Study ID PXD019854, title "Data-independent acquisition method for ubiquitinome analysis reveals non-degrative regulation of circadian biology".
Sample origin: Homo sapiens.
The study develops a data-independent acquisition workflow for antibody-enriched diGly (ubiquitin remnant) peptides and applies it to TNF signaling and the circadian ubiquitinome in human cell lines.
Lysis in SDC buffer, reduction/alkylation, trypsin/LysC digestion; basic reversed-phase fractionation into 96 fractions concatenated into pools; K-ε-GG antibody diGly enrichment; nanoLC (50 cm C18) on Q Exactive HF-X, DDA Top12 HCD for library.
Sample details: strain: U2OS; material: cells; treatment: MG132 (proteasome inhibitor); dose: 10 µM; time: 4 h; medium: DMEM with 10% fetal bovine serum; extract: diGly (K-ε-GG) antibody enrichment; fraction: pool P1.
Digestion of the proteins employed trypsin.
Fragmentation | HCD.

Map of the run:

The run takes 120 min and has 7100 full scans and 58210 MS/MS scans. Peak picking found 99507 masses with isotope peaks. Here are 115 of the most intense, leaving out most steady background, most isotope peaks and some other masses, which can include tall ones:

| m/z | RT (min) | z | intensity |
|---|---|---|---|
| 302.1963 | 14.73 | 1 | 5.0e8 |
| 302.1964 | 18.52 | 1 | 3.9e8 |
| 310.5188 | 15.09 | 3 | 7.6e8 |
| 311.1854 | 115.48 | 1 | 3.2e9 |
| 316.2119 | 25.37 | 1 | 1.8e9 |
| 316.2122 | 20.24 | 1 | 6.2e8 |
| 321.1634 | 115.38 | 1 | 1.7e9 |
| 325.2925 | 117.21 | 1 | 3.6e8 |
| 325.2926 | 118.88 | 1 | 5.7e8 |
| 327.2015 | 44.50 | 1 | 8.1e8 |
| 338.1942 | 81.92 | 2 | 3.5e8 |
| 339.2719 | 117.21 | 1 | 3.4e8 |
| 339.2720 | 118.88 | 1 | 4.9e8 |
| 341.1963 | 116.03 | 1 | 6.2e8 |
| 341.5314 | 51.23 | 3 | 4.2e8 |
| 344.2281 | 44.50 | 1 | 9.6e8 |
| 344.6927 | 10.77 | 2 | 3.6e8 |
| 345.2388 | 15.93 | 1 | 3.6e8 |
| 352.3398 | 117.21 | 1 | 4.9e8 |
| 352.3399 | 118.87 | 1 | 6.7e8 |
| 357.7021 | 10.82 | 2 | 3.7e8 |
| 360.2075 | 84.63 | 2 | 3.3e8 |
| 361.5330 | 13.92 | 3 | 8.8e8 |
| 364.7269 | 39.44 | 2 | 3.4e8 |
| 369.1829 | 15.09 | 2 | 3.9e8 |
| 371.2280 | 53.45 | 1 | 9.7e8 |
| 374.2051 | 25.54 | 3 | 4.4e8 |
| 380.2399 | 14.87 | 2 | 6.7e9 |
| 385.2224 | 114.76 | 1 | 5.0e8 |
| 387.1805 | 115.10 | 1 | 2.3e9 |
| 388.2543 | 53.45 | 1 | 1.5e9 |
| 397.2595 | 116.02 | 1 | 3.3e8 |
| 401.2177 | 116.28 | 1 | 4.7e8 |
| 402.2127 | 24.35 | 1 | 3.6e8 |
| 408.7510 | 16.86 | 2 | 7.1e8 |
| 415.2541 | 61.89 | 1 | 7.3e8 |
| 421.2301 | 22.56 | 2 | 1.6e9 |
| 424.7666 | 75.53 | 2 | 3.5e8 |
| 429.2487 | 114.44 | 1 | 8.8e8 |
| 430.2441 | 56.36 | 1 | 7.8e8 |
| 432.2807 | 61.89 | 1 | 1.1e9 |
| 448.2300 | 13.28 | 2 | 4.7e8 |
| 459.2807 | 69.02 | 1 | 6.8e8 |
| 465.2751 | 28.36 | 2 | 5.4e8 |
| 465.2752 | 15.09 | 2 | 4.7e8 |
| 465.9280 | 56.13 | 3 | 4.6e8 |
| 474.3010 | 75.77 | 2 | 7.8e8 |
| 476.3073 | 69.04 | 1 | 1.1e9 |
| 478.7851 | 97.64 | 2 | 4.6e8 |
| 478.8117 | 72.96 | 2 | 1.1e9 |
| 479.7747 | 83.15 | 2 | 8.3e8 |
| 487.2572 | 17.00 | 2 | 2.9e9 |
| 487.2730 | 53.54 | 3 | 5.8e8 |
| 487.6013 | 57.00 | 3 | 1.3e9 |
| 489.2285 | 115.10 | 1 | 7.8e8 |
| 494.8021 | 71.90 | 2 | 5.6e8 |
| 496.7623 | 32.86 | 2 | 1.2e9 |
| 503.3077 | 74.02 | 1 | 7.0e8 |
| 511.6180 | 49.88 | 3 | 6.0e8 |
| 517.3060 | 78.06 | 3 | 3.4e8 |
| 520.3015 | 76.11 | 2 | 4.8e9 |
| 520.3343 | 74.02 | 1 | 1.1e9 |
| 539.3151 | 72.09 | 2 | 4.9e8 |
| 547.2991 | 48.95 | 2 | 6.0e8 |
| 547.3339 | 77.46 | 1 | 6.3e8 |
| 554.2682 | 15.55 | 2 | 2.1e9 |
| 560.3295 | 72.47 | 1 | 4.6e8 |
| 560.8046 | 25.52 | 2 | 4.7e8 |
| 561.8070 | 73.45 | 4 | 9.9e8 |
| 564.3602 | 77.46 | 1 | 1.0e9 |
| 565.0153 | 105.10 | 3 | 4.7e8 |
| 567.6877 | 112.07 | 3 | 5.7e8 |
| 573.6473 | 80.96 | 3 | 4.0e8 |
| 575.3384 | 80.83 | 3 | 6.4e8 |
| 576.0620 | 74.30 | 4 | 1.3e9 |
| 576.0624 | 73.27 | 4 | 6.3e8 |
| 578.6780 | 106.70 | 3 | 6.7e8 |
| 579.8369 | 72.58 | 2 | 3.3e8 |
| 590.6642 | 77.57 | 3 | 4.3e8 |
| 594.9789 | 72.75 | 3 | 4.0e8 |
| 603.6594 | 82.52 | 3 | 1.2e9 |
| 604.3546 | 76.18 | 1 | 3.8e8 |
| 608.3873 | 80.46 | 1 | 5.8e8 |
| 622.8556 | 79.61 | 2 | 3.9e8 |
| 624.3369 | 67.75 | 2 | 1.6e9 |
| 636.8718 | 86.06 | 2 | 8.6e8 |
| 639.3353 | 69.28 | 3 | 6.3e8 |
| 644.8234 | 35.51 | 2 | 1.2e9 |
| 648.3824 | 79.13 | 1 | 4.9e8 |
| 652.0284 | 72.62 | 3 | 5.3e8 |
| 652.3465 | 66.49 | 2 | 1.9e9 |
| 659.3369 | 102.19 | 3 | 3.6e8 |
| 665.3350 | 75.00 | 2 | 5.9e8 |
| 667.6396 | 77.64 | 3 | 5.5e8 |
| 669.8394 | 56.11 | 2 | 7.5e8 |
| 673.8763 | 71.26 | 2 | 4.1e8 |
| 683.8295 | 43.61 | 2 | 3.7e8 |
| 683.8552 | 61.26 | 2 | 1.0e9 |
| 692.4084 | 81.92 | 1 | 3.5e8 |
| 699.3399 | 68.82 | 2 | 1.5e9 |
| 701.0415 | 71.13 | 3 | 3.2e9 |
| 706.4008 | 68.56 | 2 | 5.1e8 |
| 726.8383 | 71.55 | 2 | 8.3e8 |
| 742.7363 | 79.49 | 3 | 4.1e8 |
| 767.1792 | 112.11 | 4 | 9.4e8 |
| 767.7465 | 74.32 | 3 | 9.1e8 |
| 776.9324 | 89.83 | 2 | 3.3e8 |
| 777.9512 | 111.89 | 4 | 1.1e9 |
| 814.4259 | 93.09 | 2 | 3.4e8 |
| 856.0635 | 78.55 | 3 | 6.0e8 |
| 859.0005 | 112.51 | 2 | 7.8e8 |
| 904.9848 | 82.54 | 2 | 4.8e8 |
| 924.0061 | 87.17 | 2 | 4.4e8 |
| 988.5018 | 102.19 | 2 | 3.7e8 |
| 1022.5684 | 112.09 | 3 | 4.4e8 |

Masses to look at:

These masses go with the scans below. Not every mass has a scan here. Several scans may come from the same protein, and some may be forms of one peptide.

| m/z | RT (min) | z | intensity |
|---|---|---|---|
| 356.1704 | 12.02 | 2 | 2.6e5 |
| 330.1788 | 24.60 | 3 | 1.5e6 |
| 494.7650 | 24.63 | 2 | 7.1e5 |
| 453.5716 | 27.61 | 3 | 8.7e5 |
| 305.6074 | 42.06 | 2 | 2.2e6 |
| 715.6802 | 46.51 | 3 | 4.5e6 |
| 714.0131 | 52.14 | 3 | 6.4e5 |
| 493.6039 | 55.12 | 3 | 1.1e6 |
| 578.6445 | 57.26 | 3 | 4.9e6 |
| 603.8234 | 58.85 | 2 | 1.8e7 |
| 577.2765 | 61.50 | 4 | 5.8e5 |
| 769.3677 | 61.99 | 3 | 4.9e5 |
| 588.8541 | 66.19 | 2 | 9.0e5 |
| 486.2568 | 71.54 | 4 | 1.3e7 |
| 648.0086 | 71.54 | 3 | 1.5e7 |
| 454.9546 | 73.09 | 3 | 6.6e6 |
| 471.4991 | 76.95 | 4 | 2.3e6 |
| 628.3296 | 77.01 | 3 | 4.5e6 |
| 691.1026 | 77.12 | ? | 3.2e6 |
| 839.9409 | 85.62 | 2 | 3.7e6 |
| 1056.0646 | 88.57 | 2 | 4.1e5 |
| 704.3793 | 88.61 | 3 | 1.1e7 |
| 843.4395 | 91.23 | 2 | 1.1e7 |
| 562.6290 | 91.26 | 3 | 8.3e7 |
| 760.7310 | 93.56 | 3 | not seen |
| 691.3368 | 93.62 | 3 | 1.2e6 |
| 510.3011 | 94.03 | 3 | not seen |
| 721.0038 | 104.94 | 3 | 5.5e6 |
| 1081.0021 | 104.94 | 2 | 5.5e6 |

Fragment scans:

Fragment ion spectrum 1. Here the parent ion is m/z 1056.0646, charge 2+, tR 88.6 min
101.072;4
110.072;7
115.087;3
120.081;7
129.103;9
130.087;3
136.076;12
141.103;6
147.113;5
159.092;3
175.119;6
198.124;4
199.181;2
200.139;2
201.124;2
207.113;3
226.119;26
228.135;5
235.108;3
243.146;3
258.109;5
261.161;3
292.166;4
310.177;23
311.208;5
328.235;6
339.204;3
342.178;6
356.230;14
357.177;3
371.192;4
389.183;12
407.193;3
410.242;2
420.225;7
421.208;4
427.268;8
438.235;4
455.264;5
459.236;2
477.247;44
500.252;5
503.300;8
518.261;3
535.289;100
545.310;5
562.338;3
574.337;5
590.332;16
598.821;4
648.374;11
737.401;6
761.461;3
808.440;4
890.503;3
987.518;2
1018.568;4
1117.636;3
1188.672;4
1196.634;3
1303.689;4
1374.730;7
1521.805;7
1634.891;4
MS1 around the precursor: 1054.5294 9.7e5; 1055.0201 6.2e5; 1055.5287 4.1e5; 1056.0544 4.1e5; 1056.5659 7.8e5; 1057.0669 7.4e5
Interpreted peaks:
- y1 +K, 147.113
- y2 +Y, 310.177
- y3 +Q, 438.235
- y4 +P, 535.289
- y5 +L, 648.374
- y6 +L, 761.461
- y7 +E, 890.503
- y8 +Q, 1018.568
- y9 +V, 1117.636
- y10 +A, 1188.672
- y11 +D, 1303.689
- y12 +A, 1374.730
- y13 +F, 1521.805
- y14 +L, 1634.891
- b2 +YA, 235.108
- b3 +K(+114.04), 477.247
- b4 +L, 590.332
- b5 +F, 737.401
- b6 +A, 808.440
- y1-H2O, 129.103
- y1-NH3, 130.087
- y2-H2O, 292.166
- y3-H2O, 420.225
- y3-NH3, 421.208
- y4-NH3, 518.261
- b3-H2O, 459.236
- a2, 207.113
- a4, 562.338
- internal PQ-CO, 198.124
- internal VQ-CO, 200.139
- internal PQ, 226.119
- internal VQ, 228.135
- internal QE, 258.109
- internal LF, 261.161
- internal K(+114.04)L-CO, 328.235
- internal LPQ, 339.204
- internal K(+114.04)L, 356.230
- internal VQE, 357.177
- internal QEL, 371.192
- internal PQY, 389.183
- internal AK(+114.04)L, 427.268
- internal K(+114.04)LF, 503.300
- internal AK(+114.04)LF, 574.337
- imm(Q), 101.072
- imm(F), 120.081
- imm(Y), 136.076
Proposed peptides:
1. YAK(+114.04)LFADAVQELLPQYK, probability 0.99
Source protein: DNA replication licensing factor MCM7 (MCM7, P33993)

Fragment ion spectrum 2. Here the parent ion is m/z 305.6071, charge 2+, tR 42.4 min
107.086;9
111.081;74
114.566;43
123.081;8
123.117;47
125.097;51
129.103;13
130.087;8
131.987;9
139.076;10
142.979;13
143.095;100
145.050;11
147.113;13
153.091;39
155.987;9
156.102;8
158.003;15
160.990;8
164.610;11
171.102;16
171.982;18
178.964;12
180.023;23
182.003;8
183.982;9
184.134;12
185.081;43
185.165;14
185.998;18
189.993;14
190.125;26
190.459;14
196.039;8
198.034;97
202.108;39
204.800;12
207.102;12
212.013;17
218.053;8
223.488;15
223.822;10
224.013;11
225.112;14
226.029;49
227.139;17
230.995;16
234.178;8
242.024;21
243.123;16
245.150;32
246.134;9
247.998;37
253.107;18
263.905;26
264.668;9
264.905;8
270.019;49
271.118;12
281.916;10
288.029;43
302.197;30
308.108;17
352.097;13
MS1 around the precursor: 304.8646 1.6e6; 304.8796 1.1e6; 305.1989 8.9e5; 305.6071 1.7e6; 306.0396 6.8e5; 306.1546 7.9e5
Interpreted peaks: no assignments
Proposed peptides: no peptide assigned

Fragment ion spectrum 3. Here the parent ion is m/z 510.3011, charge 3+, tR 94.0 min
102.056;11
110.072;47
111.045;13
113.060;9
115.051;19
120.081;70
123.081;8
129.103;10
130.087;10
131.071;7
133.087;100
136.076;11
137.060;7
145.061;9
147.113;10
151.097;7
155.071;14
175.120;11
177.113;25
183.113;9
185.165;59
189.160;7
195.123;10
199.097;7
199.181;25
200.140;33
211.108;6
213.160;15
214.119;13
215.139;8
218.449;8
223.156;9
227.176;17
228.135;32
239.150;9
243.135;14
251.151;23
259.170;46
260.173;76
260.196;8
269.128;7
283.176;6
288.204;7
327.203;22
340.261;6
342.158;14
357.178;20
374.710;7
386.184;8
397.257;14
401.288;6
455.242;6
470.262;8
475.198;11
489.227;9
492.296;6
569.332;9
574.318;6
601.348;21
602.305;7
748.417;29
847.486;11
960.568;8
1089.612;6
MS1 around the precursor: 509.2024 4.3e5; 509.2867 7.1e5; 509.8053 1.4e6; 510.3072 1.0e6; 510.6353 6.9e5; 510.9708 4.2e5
Interpreted peaks:
- y1 +K, 147.113
- y2 +L, 260.196
- y3 +H, 397.257
- y5 +GF, 601.348
- y6 +F, 748.417
- y6++, 374.710
- y7 +V, 847.486
- y8 +L, 960.568
- y9 +E, 1089.612
- b2 +IV, 213.160
- b3 +N, 327.203
- b5 +LE, 569.332
- y1-H2O, 129.103
- y1-NH3, 130.087
- a2, 185.165
- internal GFH, 342.158
- internal NLE, 357.178
- internal GFHL, 455.242
- internal NLEL, 470.262
- internal FGFH, 489.227
- imm(E), 102.056
- imm(H), 110.072
- imm(F), 120.081
Proposed peptides:
1. IVNLELVFGFHLK, probability 0.99
Source protein: Mitogen-activated protein kinase kinase kinase 20 (MAP3K20, Q9NYL2)

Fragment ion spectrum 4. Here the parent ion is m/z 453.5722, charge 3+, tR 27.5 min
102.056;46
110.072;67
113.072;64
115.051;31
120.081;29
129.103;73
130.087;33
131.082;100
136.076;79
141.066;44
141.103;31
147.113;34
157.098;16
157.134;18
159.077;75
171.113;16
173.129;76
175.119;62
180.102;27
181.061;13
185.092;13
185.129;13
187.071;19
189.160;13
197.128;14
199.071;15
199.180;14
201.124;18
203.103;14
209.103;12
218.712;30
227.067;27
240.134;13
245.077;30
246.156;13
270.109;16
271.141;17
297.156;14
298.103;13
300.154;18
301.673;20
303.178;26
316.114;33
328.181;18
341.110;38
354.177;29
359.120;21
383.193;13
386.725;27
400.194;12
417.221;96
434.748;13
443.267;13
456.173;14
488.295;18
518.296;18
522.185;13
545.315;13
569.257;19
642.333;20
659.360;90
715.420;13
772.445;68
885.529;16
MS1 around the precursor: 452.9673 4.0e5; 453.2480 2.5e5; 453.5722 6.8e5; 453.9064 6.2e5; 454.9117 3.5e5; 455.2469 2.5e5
Interpreted peaks:
- y1 +R, 175.119
- y2 +Q, 303.178
- y3 +N, 417.221
- y4 +K(+114.04), 659.360
- y5 +L, 772.445
- y5++, 386.725
- y6 +L, 885.529
- y6++, 443.267
- b2 +GT, 159.077
- y3-NH3, 400.194
- y4-NH3, 642.333
- b2-H2O, 141.066
- b3-H2O, 270.109
- b5-H2O, 456.173
- b6-H2O, 569.257
- a2, 131.082
- internal EDA-H2O, 298.103
- internal DAL, 300.154
- internal EDA, 316.114
- imm(E), 102.056
Proposed peptides:
1. GTEDALLK(+114.04)NQR, probability 0.99
Source protein: Serum response factor-binding protein 1 (SRFBP1, Q8NEF9)

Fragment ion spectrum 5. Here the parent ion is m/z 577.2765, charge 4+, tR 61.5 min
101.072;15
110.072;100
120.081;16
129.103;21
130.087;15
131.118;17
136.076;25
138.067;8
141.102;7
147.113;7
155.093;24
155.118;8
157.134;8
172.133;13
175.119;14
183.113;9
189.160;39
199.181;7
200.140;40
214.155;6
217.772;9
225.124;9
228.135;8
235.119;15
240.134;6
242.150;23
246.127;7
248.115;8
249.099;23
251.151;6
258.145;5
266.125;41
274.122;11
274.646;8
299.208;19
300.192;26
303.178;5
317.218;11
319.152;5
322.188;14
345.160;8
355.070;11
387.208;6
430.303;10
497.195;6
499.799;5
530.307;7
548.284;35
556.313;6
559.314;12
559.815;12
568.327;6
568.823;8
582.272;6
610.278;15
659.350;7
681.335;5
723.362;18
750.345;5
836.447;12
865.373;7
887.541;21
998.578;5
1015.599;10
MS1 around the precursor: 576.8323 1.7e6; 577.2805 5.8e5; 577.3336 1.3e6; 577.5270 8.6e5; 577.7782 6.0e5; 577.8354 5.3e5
Interpreted peaks:
- y1 +R, 175.119
- y2 +F, 322.188
- y4 +PE, 548.284
- y4++, 274.646
- y6 +SD, 750.345
- y7 +D, 865.373
- b2 +NI, 228.135
- a2, 200.140
- internal PHEAF, 582.272
- internal PHEAFV, 681.335
- imm(Q), 101.072
- imm(H), 110.072
- imm(F), 120.081
- imm(Y), 136.076
Proposed peptides:
1. NIPHEAFVYQK(+114.04)DSDPEFR, probability 0.90
Source protein: 4'-phosphopantetheine phosphatase (PANK4, Q9NVE7)

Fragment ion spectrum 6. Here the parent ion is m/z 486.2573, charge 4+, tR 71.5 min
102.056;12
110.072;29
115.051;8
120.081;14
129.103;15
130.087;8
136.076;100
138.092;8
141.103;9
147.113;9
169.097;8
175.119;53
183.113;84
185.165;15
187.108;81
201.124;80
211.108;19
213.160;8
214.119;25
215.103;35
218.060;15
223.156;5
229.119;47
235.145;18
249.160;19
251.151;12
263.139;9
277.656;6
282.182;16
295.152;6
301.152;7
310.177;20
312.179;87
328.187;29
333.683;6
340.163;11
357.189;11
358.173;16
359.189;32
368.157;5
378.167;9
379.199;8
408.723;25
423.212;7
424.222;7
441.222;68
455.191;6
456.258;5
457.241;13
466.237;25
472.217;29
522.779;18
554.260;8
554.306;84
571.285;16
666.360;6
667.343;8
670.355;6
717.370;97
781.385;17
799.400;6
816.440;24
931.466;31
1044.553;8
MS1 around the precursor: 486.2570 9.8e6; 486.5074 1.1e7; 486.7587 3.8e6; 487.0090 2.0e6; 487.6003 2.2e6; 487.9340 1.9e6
Interpreted peaks:
- y1 +R, 175.119
- y2 +H, 312.179
- y3 +E, 441.222
- y4 +I, 554.306
- y4++, 277.656
- y5 +Y, 717.370
- y5++, 359.189
- y6 +V, 816.440
- y6++, 408.723
- y7 +D, 931.466
- y7++, 466.237
- y8 +L, 1044.553
- y8++, 522.779
- b2 +EV, 229.119
- b3 +V, 328.187
- b6 +NK(+114.04)D, 799.400
- y2-NH3, 295.152
- y3-H2O, 423.212
- b2-H2O, 211.108
- b3-H2O, 310.177
- b4-H2O, 424.222
- b5-H2O, 666.360
- b5-NH3, 667.343
- b5-H2O++, 333.683
- b6-H2O, 781.385
- a1, 102.056
- a2, 201.124
- internal VL-CO, 185.165
- internal DV-CO, 187.108
- internal VL, 213.160
- internal VN, 214.119
- internal DV, 215.103
- internal VY-CO, 235.145
- internal VY, 263.139
- internal NK(+114.04), 357.189
- internal K(+114.04)D, 358.173
- internal DVY, 378.167
- internal VNK(+114.04), 456.258
- internal K(+114.04)DV, 457.241
- internal NK(+114.04)D, 472.217
- internal VNK(+114.04)D, 571.285
- imm(H), 110.072
- imm(Y), 136.076
Proposed peptides:
1. EVVNK(+114.04)DVLDVYIEHR, probability 0.99
Source protein: DNA replication licensing factor MCM7 (MCM7, P33993)

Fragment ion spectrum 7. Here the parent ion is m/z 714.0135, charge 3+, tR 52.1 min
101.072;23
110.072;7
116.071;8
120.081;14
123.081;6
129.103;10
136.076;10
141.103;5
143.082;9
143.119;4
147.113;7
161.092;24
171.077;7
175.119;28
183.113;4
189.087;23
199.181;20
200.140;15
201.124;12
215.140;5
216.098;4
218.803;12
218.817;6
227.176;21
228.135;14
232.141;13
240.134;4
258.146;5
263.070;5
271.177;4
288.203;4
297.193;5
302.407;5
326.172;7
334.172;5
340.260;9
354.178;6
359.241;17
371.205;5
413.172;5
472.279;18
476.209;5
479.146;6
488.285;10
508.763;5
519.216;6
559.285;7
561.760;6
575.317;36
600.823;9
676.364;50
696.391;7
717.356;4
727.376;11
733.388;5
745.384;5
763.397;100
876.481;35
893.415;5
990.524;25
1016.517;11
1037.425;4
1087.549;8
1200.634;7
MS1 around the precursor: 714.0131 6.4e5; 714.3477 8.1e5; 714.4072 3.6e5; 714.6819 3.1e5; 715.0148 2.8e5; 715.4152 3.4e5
Interpreted peaks:
- y1 +R, 175.119
- y2 +L, 288.203
- y3 +A, 359.241
- y4 +E, 488.285
- y5 +S, 575.317
- y6 +T, 676.364
- y7 +S, 763.397
- y8 +L, 876.481
- y9 +N, 990.524
- b2 +TS, 189.087
- b4 +QK(+114.04), 559.285
- b8, 1037.425
- b8++, 519.216
- y2-NH3, 271.177
- y7-H2O, 745.384
- y11-H2O, 1200.634
- b2-H2O, 171.077
- a2, 161.092
- internal LS-H2O, 183.113
- internal LN-CO, 200.140
- internal LS, 201.124
- internal SQ, 216.098
- internal LN, 228.135
- internal M(+15.99)D, 263.070
- internal QK(+114.04), 371.205
- internal TM(+15.99)DD, 479.146
- imm(Q), 101.072
Proposed peptides:
1. TSQK(+114.04)TM(+15.99)DDLNLSTSEALR, probability 0.99
Source protein: Diacylglycerol kinase alpha (DGKA, P23743)

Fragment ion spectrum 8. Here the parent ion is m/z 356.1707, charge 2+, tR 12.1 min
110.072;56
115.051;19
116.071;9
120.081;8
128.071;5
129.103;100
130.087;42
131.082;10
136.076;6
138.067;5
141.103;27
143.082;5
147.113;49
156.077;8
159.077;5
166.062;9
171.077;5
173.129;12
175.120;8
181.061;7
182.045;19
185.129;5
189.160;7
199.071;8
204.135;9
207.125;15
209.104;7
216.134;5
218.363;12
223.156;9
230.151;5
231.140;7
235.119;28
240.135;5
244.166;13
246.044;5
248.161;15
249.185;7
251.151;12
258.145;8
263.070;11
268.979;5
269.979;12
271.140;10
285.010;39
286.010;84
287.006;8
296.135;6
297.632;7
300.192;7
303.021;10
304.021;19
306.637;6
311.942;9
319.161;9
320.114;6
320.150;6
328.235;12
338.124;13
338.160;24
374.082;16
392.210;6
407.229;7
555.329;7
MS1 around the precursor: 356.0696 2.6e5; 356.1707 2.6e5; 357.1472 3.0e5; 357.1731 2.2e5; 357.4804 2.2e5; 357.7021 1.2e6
Interpreted peaks: no assignments
Proposed peptides: none found

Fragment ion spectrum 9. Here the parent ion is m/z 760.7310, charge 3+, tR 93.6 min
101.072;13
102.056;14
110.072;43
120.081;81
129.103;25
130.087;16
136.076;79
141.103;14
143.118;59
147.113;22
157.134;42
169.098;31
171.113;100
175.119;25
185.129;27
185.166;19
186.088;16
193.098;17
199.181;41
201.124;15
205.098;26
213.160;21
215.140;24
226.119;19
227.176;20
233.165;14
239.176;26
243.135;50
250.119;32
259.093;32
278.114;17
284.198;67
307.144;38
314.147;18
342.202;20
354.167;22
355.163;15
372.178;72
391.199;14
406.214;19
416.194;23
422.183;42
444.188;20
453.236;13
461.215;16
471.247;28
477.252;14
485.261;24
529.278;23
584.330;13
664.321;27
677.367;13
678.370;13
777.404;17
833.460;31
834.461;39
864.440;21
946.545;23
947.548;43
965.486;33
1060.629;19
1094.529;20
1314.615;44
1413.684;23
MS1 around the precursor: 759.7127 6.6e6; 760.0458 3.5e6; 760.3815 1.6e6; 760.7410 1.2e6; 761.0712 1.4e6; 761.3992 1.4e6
Interpreted peaks:
- y1 +R, 175.119
- y3 +SC(+57.02), 422.183
- y4 +K(+114.04), 664.321
- y5 +L, 777.404
- y6 +S, 864.440
- y7 +T, 965.486
- y8 +E, 1094.529
- y10 +GY, 1314.615
- y11 +V, 1413.684
- b2 +VA, 171.113
- b3 +I, 284.198
- a2, 143.118
- internal ELV, 342.202
- internal IEE-H2O, 354.167
- internal IEE, 372.178
- internal EELV, 471.247
- internal IIEE, 485.261
- imm(E), 102.056
- imm(Y), 136.076
Proposed peptides:
1. VAIIEELVVGYETSLK(+114.04)SC(+57.02)R, probability 0.90
Source protein: N-alpha-acetyltransferase 15, NatA auxiliary subunit (NAA15, Q9BXJ9)
Likely co-fragmented peptide: FGANAILGVSLAVC(+57.02)K (2+), giving y1 147.113, b2 205.098, y2 307.144, y3 406.214, b5 461.215, y4 477.252, y6 677.367, y8 833.460, y9 946.545

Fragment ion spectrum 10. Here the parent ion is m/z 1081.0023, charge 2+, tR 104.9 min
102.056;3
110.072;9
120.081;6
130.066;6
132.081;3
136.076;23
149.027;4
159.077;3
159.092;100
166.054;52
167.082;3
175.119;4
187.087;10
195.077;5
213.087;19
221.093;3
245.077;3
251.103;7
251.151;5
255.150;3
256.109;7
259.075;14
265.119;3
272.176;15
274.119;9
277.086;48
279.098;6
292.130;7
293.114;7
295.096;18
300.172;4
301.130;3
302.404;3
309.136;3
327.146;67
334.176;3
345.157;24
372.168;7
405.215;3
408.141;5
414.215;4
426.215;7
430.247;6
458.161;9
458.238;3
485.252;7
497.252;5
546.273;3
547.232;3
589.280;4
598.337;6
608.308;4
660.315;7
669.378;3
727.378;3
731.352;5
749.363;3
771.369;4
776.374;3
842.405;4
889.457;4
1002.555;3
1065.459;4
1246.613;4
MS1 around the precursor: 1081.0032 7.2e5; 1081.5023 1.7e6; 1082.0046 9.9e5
Interpreted peaks:
- y1 +M(+15.99), 166.054
- y2 +E, 295.096
- y3 +Y, 458.161
- y8, 1065.459
- b2 +AS, 159.077
- b3 +W, 345.157
- b4 +I, 458.238
- b7 +GYA, 749.363
- y2-H2O, 277.086
- b3-H2O, 327.146
- b5-H2O, 497.252
- b6-H2O, 660.315
- b7-H2O, 731.352
- b11-H2O++, 608.308
- a4, 430.247
- internal GY, 221.093
- internal ED, 245.077
- internal DY-CO, 251.103
- internal HL, 251.151
- internal SW-H2O, 256.109
- internal YE-CO, 265.119
- internal WI-CO, 272.176
- internal SW, 274.119
- internal DY, 279.098
- internal GYA, 292.130
- internal YE, 293.114
- internal WI, 300.172
- internal YH, 301.130
- internal IGY, 334.176
- internal AYH, 372.168
- internal IGYA, 405.215
- internal EDY, 408.141
- internal YHL, 414.215
- internal IAYH, 485.252
- imm(E), 102.056
- imm(H), 110.072
- imm(Y), 136.076
- imm(W), 159.092
Proposed peptides:
1. ASWIGYAIAYHLLEDYEM(+15.99), probability 0.85
Source protein: N-alpha-acetyltransferase 15, NatA auxiliary subunit (NAA15, Q9BXJ9)

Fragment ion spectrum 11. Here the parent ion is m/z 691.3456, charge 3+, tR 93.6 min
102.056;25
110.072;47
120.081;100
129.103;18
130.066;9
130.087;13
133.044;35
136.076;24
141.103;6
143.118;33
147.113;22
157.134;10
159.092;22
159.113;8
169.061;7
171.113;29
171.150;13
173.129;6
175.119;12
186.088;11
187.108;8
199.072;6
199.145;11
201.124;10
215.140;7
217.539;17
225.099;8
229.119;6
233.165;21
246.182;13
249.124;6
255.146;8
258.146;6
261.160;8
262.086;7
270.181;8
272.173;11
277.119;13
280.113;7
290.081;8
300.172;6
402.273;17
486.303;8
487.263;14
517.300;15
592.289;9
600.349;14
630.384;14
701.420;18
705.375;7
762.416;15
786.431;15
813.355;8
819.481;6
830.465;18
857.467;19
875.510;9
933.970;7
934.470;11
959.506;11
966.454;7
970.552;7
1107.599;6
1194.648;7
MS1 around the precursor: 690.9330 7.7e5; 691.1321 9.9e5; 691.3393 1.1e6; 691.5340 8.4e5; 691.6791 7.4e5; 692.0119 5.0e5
Interpreted peaks:
- y1 +K, 147.113
- y2 +V, 246.182
- y3++ +V, 173.129
- y4 +G, 402.273
- y5 +D, 517.300
- y6 +L, 630.384
- y7 +A, 701.420
- y8 +E, 830.465
- y9 +E, 959.506
- b3 +K(+114.04)YW, 592.289
- b4 +L, 705.375
- b6 +TC(+57.02), 966.454
- y1-H2O, 129.103
- y1-NH3, 130.087
- imm(E), 102.056
- imm(F), 120.081
- imm(C(cam)), 133.044
- imm(Y), 136.076
- imm(W), 159.092
Proposed peptides:
1. K(+114.04)YWLTC(+57.02)FEEALDGVVK, probability 0.99
Source protein: 4'-phosphopantetheine phosphatase (PANK4, Q9NVE7)
Likely co-fragmented peptide: ANEFHDVNC(+57.02)EVVAVSVDSHFSHLAWINTPR (5+), giving y1 175.119, b2 186.088, y2 272.173, y4 487.263, y5 600.349, y6 786.431, b7 813.355, y7 857.467, y8 970.552, y10 1194.648

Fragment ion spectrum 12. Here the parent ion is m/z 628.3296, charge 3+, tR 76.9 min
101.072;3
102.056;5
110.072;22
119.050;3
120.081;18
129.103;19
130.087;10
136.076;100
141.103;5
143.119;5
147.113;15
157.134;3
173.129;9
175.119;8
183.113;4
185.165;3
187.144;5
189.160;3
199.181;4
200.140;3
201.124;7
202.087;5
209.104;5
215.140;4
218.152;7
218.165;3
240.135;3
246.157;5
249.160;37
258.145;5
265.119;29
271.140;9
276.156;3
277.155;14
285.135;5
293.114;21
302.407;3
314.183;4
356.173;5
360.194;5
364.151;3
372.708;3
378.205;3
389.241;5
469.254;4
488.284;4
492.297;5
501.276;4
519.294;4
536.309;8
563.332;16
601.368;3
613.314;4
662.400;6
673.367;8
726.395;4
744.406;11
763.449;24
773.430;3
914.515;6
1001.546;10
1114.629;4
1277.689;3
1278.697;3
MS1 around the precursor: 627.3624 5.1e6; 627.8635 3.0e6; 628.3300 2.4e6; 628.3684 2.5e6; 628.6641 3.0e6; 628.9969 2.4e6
Interpreted peaks:
- y1 +K, 147.113
- y2 +E, 276.156
- y3 +L, 389.241
- y4 +F, 536.309
- y5 +H, 673.367
- y6 +A, 744.406
- y6++, 372.708
- y8 +GI, 914.515
- y9 +S, 1001.546
- y9++, 501.276
- y10 +L, 1114.629
- y11 +Y, 1277.689
- b2 +YE, 293.114
- b3 +A, 364.151
- y1-H2O, 129.103
- y1-NH3, 130.087
- y2-H2O, 258.145
- y6-H2O, 726.395
- a2, 265.119
- internal LS-CO, 173.129
- internal LS-H2O, 183.113
- internal LS, 201.124
- internal AH, 209.104
- internal YL-CO, 249.160
- internal YL, 277.155
- internal HF, 285.135
- internal AK(+114.04), 314.183
- internal AHF, 356.173
- internal IAHF, 469.254
- internal K(+114.04)YL, 519.294
- imm(E), 102.056
- imm(H), 110.072
- imm(F), 120.081
- imm(Y), 136.076
- y11 isotope, 1278.697
Proposed peptides:
1. YEAK(+114.04)YLSGIAHFLEK, probability 0.99
Source protein: Mitochondrial-processing peptidase subunit alpha (PMPCA, Q10713)

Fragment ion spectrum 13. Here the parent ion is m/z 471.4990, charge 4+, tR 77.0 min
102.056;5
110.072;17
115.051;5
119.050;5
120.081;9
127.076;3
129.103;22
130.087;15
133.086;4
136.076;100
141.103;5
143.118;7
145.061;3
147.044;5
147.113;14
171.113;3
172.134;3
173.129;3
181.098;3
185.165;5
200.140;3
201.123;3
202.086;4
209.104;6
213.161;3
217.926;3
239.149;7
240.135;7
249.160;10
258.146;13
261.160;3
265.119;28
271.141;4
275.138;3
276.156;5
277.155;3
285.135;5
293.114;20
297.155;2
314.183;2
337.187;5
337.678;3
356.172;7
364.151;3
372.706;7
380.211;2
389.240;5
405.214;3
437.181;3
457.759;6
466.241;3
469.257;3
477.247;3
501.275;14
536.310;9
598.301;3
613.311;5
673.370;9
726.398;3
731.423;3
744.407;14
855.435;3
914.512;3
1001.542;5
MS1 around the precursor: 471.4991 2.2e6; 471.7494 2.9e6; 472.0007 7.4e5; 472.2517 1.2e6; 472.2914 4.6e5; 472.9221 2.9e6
The same neutral mass as scan 12, in a different charge state and at about the same time. The peaks in common include scan 12's y3, y4, y5, y6, y6++, y8, y9 and y9++.
Interpreted peaks:
- y1 +K, 147.113
- y2 +E, 276.156
- y3 +L, 389.240
- y4 +F, 536.310
- y5 +H, 673.370
- y5++, 337.187
- y6 +A, 744.407
- y6++, 372.706
- y8 +GI, 914.512
- y8++, 457.759
- y9 +S, 1001.542
- y9++, 501.275
- b2 +YE, 293.114
- b3 +A, 364.151
- y1-H2O, 129.103
- y1-NH3, 130.087
- y2-H2O, 258.146
- y6-H2O, 726.398
- a2, 265.119
- internal GI-CO, 143.118
- internal SG, 145.061
- internal GI, 171.113
- internal LS-CO, 173.129
- internal LS, 201.123
- internal AH, 209.104
- internal YL-CO, 249.160
- internal FL, 261.160
- internal YL, 277.155
- internal HF, 285.135
- internal AK(+114.04), 314.183
- internal AHF, 356.172
- internal IAHF, 469.257
- internal AK(+114.04)Y, 477.247
- imm(E), 102.056
- imm(H), 110.072
- imm(F), 120.081
- imm(Y), 136.076
Proposed peptides:
1. YEAK(+114.04)YLSGIAHFLEK, probability 0.99
Source protein: Mitochondrial-processing peptidase subunit alpha (PMPCA, Q10713)

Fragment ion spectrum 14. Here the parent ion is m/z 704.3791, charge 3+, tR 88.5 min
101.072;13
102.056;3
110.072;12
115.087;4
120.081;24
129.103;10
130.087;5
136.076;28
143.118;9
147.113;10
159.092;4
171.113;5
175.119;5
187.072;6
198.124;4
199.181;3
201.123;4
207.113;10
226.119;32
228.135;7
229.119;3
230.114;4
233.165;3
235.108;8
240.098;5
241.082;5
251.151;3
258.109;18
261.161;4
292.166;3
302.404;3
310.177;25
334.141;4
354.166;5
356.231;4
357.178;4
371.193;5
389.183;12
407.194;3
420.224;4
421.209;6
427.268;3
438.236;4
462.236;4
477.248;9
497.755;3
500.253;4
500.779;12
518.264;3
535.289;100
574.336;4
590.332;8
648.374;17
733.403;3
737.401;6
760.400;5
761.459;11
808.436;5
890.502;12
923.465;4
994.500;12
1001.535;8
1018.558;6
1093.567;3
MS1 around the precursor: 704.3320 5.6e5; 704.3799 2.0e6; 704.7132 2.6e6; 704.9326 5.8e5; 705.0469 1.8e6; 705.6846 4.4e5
The same neutral mass as scan 1, at another charge and at about the same time. The peaks in common include that scan's y1, y2, y3, y4, y5, y6, y7 and y8.
Interpreted peaks:
- y1 +K, 147.113
- y2 +Y, 310.177
- y3 +Q, 438.236
- y4 +P, 535.289
- y5 +L, 648.374
- y6 +L, 761.459
- y7 +E, 890.502
- y8 +Q, 1018.558
- b2 +YA, 235.108
- b3 +K(+114.04), 477.248
- b4 +L, 590.332
- b5 +F, 737.401
- b6 +A, 808.436
- b7 +D, 923.465
- b7++, 462.236
- b8 +A, 994.500
- b8++, 497.755
- b9 +V, 1093.567
- y1-H2O, 129.103
- y1-NH3, 130.087
- y2-H2O, 292.166
- y3-H2O, 420.224
- y3-NH3, 421.209
- y4-NH3, 518.264
- y8-NH3, 1001.535
- y8-H2O++, 500.779
- a2, 207.113
- internal AV-CO, 143.118
- internal AV, 171.113
- internal AD, 187.072
- internal PQ-CO, 198.124
- internal PQ, 226.119
- internal VQ, 228.135
- internal QE-CO, 230.114
- internal LF-CO, 233.165
- internal QE-H2O, 240.098
- internal QE, 258.109
- internal LF, 261.161
- internal FAD, 334.141
- internal K(+114.04)L, 356.231
- internal VQE, 357.178
- internal QEL, 371.193
- internal PQY, 389.183
- internal AK(+114.04)L, 427.268
- internal AK(+114.04)LF, 574.336
- imm(Q), 101.072
- imm(E), 102.056
- imm(F), 120.081
- imm(Y), 136.076
Proposed peptides:
1. YAK(+114.04)LFADAVQELLPQYK, probability 0.99
Source protein: DNA replication licensing factor MCM7 (MCM7, P33993)

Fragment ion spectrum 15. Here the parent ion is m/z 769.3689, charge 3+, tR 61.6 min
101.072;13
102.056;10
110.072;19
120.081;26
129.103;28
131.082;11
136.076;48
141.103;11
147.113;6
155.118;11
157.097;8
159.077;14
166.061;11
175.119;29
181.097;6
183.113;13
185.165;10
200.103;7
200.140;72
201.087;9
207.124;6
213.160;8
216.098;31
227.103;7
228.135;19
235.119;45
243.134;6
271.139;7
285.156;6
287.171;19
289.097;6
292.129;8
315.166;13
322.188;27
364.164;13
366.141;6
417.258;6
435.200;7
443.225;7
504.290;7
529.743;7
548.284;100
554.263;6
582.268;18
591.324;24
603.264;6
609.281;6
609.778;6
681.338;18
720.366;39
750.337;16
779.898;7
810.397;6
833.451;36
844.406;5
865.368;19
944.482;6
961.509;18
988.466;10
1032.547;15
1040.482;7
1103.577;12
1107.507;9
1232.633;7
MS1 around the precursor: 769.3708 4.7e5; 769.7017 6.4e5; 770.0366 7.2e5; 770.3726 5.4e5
The same neutral mass as scan 5, at another charge and at about the same time. Shared peaks include scan 5's b2, y1, y2, y4, y6 and y7.
Interpreted peaks:
- y1 +R, 175.119
- y2 +F, 322.188
- y4 +PE, 548.284
- y6 +SD, 750.337
- y7 +D, 865.368
- y8 +K(+114.04), 1107.507
- y8++, 554.263
- b2 +NI, 228.135
- y9-H2O++, 609.281
- y9-NH3++, 609.778
- a2, 200.140
- internal PHE, 364.164
- internal PHEA, 435.200
- internal PHEAF, 582.268
- internal PHEAFV, 681.338
- imm(Q), 101.072
- imm(E), 102.056
- imm(H), 110.072
- imm(F), 120.081
- imm(Y), 136.076
Proposed peptides:
1. NIPHEAFVYQK(+114.04)DSDPEFR, probability 0.90
Source protein: 4'-phosphopantetheine phosphatase (PANK4, Q9NVE7)

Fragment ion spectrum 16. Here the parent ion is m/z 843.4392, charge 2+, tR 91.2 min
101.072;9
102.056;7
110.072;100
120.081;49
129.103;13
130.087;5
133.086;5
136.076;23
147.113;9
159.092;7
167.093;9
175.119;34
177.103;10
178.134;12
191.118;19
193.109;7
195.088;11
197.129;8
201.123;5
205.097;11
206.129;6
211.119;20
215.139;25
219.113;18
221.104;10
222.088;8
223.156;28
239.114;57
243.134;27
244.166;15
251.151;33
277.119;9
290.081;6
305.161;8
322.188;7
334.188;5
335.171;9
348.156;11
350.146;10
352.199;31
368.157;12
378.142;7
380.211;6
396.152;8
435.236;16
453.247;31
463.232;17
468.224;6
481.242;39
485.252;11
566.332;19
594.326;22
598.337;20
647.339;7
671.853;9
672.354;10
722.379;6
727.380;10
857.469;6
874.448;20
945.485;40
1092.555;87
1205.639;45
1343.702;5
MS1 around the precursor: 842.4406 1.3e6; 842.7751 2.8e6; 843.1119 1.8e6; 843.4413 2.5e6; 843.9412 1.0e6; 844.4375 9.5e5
Interpreted peaks:
- y1 +R, 175.119
- y2 +F, 322.188
- y3 +Y, 485.252
- y4 +I, 598.337
- y5 +E, 727.380
- y6 +F, 874.448
- y7 +A, 945.485
- y8 +F, 1092.555
- y9 +L, 1205.639
- y10++ +H, 671.853
- y11++ +T, 722.379
- b2 +IE, 243.134
- b4 +TH, 481.242
- b5 +L, 594.326
- y2-NH3, 305.161
- y3-NH3, 468.224
- b4-H2O, 463.232
- a2, 215.139
- a4, 453.247
- a5, 566.332
- internal FA-CO, 191.118
- internal TH-CO, 211.119
- internal FA, 219.113
- internal TH-H2O, 221.104
- internal HL-CO, 223.156
- internal TH, 239.114
- internal HL, 251.151
- internal FE, 277.119
- internal THL-H2O, 334.188
- internal AFE, 348.156
- internal ETH-H2O, 350.146
- internal THL, 352.199
- internal ETH, 368.157
- imm(E), 102.056
- imm(H), 110.072
- imm(F), 120.081
- imm(Y), 136.076
- y10++ isotope, 672.354
Proposed peptides:
1. IETHLFAFEIYFR, probability 0.99
Source protein: N-alpha-acetyltransferase 15, NatA auxiliary subunit (NAA15, Q9BXJ9)

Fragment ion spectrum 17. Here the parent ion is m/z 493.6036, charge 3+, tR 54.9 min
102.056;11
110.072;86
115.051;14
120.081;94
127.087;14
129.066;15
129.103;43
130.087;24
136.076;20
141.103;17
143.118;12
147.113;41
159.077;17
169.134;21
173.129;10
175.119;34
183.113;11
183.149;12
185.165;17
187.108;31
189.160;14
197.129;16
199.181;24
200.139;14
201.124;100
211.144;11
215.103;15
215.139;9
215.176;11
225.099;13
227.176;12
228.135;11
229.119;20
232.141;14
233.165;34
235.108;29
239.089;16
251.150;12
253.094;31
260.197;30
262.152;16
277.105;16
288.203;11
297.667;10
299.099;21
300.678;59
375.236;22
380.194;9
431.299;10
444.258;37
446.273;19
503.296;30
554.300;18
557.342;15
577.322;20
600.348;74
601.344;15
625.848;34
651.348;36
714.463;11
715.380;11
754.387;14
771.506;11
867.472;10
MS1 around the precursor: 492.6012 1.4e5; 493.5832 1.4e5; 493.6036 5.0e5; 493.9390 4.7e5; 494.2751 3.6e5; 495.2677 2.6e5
Interpreted peaks:
- y1 +R, 175.119
- y2 +S, 262.152
- y3 +L, 375.236
- y4 +A, 446.273
- y5 +G, 503.296
- y6 +P, 600.348
- y6++, 300.678
- y7 +D, 715.380
- y10++ +PVK(+114.04), 577.322
- y11++ +P, 625.848
- b2 +DL, 229.119
- a2, 201.124
- internal PPVK(+114.04)D, 651.348
Proposed peptides:
1. DLPPVK(+114.04)DPGALSR, probability 0.99
Source protein: Three-prime repair exonuclease 1 (TREX1, Q9NSU2)

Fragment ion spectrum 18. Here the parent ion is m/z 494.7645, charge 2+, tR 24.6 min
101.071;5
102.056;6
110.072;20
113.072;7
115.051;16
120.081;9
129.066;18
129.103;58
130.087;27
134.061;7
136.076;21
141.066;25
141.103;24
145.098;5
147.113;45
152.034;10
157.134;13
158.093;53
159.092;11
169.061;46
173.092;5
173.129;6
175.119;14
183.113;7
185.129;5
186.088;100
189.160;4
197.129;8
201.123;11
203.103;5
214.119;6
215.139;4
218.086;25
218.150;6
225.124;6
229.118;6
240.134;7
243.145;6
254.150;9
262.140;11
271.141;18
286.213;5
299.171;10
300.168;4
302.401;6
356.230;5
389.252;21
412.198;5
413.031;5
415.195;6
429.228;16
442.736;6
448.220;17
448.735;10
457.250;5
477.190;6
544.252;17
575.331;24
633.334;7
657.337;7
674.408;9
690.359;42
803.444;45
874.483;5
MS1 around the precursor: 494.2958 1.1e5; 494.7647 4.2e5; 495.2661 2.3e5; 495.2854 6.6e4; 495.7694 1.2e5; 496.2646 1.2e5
Interpreted peaks:
- y1 +K, 147.113
- y2 +D, 262.140
- y3 +W, 448.220
- y4 +K(+114.04), 690.359
- y5 +L, 803.444
- y6 +A, 874.483
- b2 +NA, 186.088
- b3 +L, 299.171
- y1-H2O, 129.103
- y1-NH3, 130.087
- y6-NH3++, 429.228
- b2-NH3, 169.061
- a2, 158.093
- internal AL-CO, 157.134
- internal AL, 185.129
- internal LK(+114.04), 356.230
- internal K(+114.04)WD, 544.252
- internal LK(+114.04)WD, 657.337
- imm(W), 159.092
Proposed peptides:
1. NALK(+114.04)WDK, probability 0.99
Source protein: N-alpha-acetyltransferase 15, NatA auxiliary subunit (NAA15, Q9BXJ9)

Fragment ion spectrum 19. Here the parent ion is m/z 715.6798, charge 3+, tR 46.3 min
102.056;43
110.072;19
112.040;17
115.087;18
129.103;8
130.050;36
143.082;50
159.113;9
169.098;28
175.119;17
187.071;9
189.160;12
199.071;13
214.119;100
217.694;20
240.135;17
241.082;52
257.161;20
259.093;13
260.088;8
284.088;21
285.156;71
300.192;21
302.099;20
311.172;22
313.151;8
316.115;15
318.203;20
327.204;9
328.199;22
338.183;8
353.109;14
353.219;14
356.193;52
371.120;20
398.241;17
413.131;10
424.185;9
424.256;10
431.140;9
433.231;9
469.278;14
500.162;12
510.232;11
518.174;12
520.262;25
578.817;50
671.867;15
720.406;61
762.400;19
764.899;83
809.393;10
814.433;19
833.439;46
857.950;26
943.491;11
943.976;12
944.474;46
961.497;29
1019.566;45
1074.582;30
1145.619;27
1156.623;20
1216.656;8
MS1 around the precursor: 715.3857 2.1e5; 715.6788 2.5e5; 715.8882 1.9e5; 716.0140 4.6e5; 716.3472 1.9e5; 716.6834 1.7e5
Interpreted peaks:
- y1 +R, 175.119
- y2 +Y, 338.183
- y6, 720.406
- y8 +GK(+114.04), 1019.566
- y9 +H, 1156.623
- y9++, 578.817
- y11++ +SV, 671.867
- y13++ +GE, 764.899
- y14++ +V, 814.433
- y15++ +S, 857.950
- y17++ +GD, 943.976
- b1 +(+42.01)-S, 130.050
- b2 +E, 259.093
- b3 +G, 316.115
- b4 +D, 431.140
- b5 +S, 518.174
- b2-H2O, 241.082
- b4-H2O, 413.131
- b5-H2O, 500.162
- a1, 102.056
- internal GDS, 260.088
- internal EGD-H2O, 284.088
- internal EGD, 302.099
- imm(H), 110.072
Proposed peptides:
1. (+42.01)-SEGDSVGESVHGK(+114.04)PSVVYR, probability 0.99
Source protein: Protein RER1 (RER1, O15258)

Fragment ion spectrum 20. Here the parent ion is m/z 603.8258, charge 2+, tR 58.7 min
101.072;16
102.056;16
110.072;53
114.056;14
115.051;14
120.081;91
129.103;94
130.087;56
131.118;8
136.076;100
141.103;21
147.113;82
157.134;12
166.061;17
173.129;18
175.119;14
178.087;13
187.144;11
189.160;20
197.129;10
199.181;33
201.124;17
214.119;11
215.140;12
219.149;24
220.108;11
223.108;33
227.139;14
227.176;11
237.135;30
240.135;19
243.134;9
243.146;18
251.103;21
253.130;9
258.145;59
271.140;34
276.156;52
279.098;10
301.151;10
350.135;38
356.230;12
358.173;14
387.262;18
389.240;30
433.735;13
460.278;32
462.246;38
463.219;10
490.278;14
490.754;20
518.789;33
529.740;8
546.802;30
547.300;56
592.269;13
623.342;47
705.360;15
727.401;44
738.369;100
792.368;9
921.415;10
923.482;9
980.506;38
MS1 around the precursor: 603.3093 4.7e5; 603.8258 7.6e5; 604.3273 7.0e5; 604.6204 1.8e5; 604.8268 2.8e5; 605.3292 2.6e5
Interpreted peaks:
- y1 +K, 147.113
- y2 +E, 276.156
- y3 +L, 389.240
- y4 +A, 460.278
- y5 +Y, 623.342
- y6 +D, 738.369
- y7 +K(+114.04), 980.506
- y7++, 490.754
- y8++ +L, 547.300
- b1 +(+42.01)-A, 114.056
- b2 +L, 227.139
- y1-H2O, 129.103
- y1-NH3, 130.087
- y2-H2O, 258.145
- internal DYA, 350.135
- internal DYAL, 463.219
- imm(E), 102.056
- imm(Y), 136.076
Proposed peptides:
1. (+42.01)-ALK(+114.04)DYALEK, probability 0.99
Source protein: DNA replication licensing factor MCM7 (MCM7, P33993)

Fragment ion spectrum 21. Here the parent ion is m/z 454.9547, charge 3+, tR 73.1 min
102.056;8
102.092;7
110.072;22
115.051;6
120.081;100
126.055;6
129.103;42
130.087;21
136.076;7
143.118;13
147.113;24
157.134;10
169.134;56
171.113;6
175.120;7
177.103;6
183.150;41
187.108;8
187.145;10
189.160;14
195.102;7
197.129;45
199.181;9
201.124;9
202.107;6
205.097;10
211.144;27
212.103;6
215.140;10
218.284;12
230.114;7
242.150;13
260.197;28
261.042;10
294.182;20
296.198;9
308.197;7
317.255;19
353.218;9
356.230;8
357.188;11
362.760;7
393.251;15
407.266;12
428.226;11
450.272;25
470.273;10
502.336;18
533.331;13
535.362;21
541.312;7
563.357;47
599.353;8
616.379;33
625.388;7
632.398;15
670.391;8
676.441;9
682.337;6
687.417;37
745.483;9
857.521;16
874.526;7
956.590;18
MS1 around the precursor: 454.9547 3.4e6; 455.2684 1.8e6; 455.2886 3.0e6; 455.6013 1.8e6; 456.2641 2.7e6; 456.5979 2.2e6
Interpreted peaks:
- y1 +K, 147.113
- y2 +L, 260.197
- y3 +K(+114.04), 502.336
- y4 +N, 616.379
- y5 +A, 687.417
- y7 +GI, 857.521
- y8 +V, 956.590
- y11++ +PPV, 625.388
- b2 +LP, 211.144
- b3 +P, 308.197
- b4 +V, 407.266
- b6 +VG, 563.357
- b7 +I, 676.441
- y1-H2O, 129.103
- y1-NH3, 130.087
- y4-NH3, 599.353
- y5-NH3, 670.391
- a2, 183.150
- a6, 535.362
- internal GIA, 242.150
- internal PPV, 294.182
- internal PVV, 296.198
- internal PVVG, 353.218
- internal PPVV, 393.251
- internal ANK(+114.04), 428.226
- internal PPVVG, 450.272
- internal NK(+114.04)L, 470.273
- internal IANK(+114.04), 541.312
Proposed peptides:
1. LPPVVGIANK(+114.04)LK, probability 0.99
Source protein: Dual specificity tyrosine-phosphorylation-regulated kinase 3 (DYRK3, O43781)

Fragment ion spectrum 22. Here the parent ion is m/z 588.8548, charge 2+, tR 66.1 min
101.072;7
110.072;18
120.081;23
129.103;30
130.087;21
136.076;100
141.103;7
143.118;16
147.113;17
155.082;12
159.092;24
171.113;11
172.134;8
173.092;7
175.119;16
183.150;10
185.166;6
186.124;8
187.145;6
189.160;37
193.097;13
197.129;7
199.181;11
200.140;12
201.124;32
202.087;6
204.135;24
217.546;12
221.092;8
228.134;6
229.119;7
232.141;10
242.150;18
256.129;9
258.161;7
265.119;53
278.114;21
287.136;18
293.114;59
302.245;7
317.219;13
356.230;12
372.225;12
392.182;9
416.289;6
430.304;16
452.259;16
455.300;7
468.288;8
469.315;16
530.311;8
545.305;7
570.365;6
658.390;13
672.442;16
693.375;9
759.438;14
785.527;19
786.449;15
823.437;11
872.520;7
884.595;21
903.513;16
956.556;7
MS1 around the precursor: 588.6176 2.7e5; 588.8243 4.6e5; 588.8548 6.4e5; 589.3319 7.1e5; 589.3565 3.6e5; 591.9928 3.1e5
Interpreted peaks:
- y1 +K, 147.113
- y2 +G, 204.135
- y3 +I, 317.219
- y4 +I, 430.304
- y5 +K(+114.04), 672.442
- y6 +L, 785.527
- y7 +V, 884.595
- b2 +YE, 293.114
- b3 +V, 392.182
- y1-H2O, 129.103
- y1-NH3, 130.087
- y2-H2O, 186.124
- b7-NH3, 956.556
- a2, 265.119
- internal VLK(+114.04), 455.300
- internal LK(+114.04)I, 469.315
- imm(Y), 136.076
Proposed peptides:
1. YEVLK(+114.04)IIGK, probability 0.99
Source protein: Dual specificity tyrosine-phosphorylation-regulated kinase 3 (DYRK3, O43781)

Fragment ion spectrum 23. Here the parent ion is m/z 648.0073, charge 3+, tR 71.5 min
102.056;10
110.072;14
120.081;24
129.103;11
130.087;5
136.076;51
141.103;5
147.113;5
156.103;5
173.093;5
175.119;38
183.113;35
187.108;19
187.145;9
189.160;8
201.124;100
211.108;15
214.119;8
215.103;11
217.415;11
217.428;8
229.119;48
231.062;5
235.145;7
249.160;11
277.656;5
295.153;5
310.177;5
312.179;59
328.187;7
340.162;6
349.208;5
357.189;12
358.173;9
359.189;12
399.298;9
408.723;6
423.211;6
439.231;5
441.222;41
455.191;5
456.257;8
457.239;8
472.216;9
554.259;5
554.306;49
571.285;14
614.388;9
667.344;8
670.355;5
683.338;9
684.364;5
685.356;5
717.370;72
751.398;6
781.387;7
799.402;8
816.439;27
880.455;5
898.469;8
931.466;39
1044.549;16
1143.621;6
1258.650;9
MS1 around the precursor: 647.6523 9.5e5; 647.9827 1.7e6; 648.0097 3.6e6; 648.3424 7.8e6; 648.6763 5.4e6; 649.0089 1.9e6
Same neutral mass as scan 6, in a different charge state and at about the same time. Shared peaks include that scan's y4, y4++, y5, y5++, y6, y6++, y7 and y8.
Interpreted peaks:
- y1 +R, 175.119
- y2 +H, 312.179
- y3 +E, 441.222
- y4 +I, 554.306
- y4++, 277.656
- y5 +Y, 717.370
- y5++, 359.189
- y6 +V, 816.439
- y6++, 408.723
- y7 +D, 931.466
- y8 +L, 1044.549
- y9 +V, 1143.621
- y10 +D, 1258.650
- b2 +EV, 229.119
- b3 +V, 328.187
- b5 +NK(+114.04), 684.364
- b6 +D, 799.402
- b7 +V, 898.469
- b12++, 751.398
- y2-NH3, 295.153
- y3-H2O, 423.211
- b2-H2O, 211.108
- b3-H2O, 310.177
- b5-NH3, 667.344
- b6-H2O, 781.387
- b7-H2O, 880.455
- a1, 102.056
- a2, 201.124
- internal DV-CO, 187.108
- internal VN, 214.119
- internal DV, 215.103
- internal NK(+114.04), 357.189
- internal K(+114.04)D, 358.173
- internal VNK(+114.04), 456.257
- internal K(+114.04)DV, 457.239
- internal NK(+114.04)D, 472.216
- internal VNK(+114.04)D, 571.285
- imm(H), 110.072
- imm(Y), 136.076
Proposed peptides:
1. EVVNK(+114.04)DVLDVYIEHR, probability 0.99
Source protein: DNA replication licensing factor MCM7 (MCM7, P33993)

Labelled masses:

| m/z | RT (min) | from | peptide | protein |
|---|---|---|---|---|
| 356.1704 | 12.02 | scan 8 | unknown | - |
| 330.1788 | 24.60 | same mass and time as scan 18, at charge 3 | NALK(+114.04)WDK | NAA15 |
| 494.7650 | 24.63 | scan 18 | NALK(+114.04)WDK | NAA15 |
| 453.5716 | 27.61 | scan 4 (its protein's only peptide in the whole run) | GTEDALLK(+114.04)NQR | SRFBP1 (rests on one peptide) |
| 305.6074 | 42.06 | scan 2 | unknown | - |
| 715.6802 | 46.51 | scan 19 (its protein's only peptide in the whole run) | (+42.01)-SEGDSVGESVHGK(+114.04)PSVVYR | RER1 (rests on one peptide) |
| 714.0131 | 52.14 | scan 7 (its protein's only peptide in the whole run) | TSQK(+114.04)TM(+15.99)DDLNLSTSEALR | DGKA (rests on one peptide) |
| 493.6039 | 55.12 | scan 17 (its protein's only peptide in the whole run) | DLPPVK(+114.04)DPGALSR | TREX1 (rests on one peptide) |
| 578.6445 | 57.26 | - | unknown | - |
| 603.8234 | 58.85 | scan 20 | (+42.01)-ALK(+114.04)DYALEK | MCM7 |
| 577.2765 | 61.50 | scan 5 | NIPHEAFVYQK(+114.04)DSDPEFR | PANK4 |
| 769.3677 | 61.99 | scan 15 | NIPHEAFVYQK(+114.04)DSDPEFR | PANK4 |
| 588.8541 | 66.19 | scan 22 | YEVLK(+114.04)IIGK | DYRK3 |
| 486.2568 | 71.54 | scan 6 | EVVNK(+114.04)DVLDVYIEHR | MCM7 |
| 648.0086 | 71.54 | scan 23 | EVVNK(+114.04)DVLDVYIEHR | MCM7 |
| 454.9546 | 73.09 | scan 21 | LPPVVGIANK(+114.04)LK | DYRK3 |
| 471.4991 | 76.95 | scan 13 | YEAK(+114.04)YLSGIAHFLEK | PMPCA |
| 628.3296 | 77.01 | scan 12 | YEAK(+114.04)YLSGIAHFLEK | PMPCA |
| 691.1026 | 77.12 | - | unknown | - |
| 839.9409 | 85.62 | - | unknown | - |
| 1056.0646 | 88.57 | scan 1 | YAK(+114.04)LFADAVQELLPQYK | MCM7 |
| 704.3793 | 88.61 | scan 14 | YAK(+114.04)LFADAVQELLPQYK | MCM7 |
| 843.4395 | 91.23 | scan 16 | IETHLFAFEIYFR | NAA15 |
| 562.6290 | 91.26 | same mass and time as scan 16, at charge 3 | IETHLFAFEIYFR | NAA15 |
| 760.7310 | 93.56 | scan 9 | VAIIEELVVGYETSLK(+114.04)SC(+57.02)R | NAA15 |
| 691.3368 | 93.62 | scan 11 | K(+114.04)YWLTC(+57.02)FEEALDGVVK | PANK4 |
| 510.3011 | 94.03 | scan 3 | IVNLELVFGFHLK | MAP3K20 |
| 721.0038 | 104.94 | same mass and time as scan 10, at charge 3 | ASWIGYAIAYHLLEDYEM(+15.99) | NAA15 |
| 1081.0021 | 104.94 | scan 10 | ASWIGYAIAYHLLEDYEM(+15.99) | NAA15 |

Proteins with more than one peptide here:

- Scans 1, 6, 14, 20 and 23: 3 peptides of DNA replication licensing factor MCM7 (MCM7, P33993). These scans cover residues 2-10, 73-89 and 92-106 of its 719 residues.
- Scans 5, 11 and 15: 2 peptides of 4'-phosphopantetheine phosphatase (PANK4, Q9NVE7). These scans cover residues 161-178 and 446-461 of its 773 residues.
- Scans 9, 10, 16 and 18: 4 peptides of N-alpha-acetyltransferase 15, NatA auxiliary subunit (NAA15, Q9BXJ9). These scans cover residues 105-111, 149-166, 339-357 and 672-684 of its 866 residues.
- Scans 21 and 22: 2 peptides of Dual specificity tyrosine-phosphorylation-regulated kinase 3 (DYRK3, O43781). These scans cover residues 209-217 and 555-566 of its 588 residues.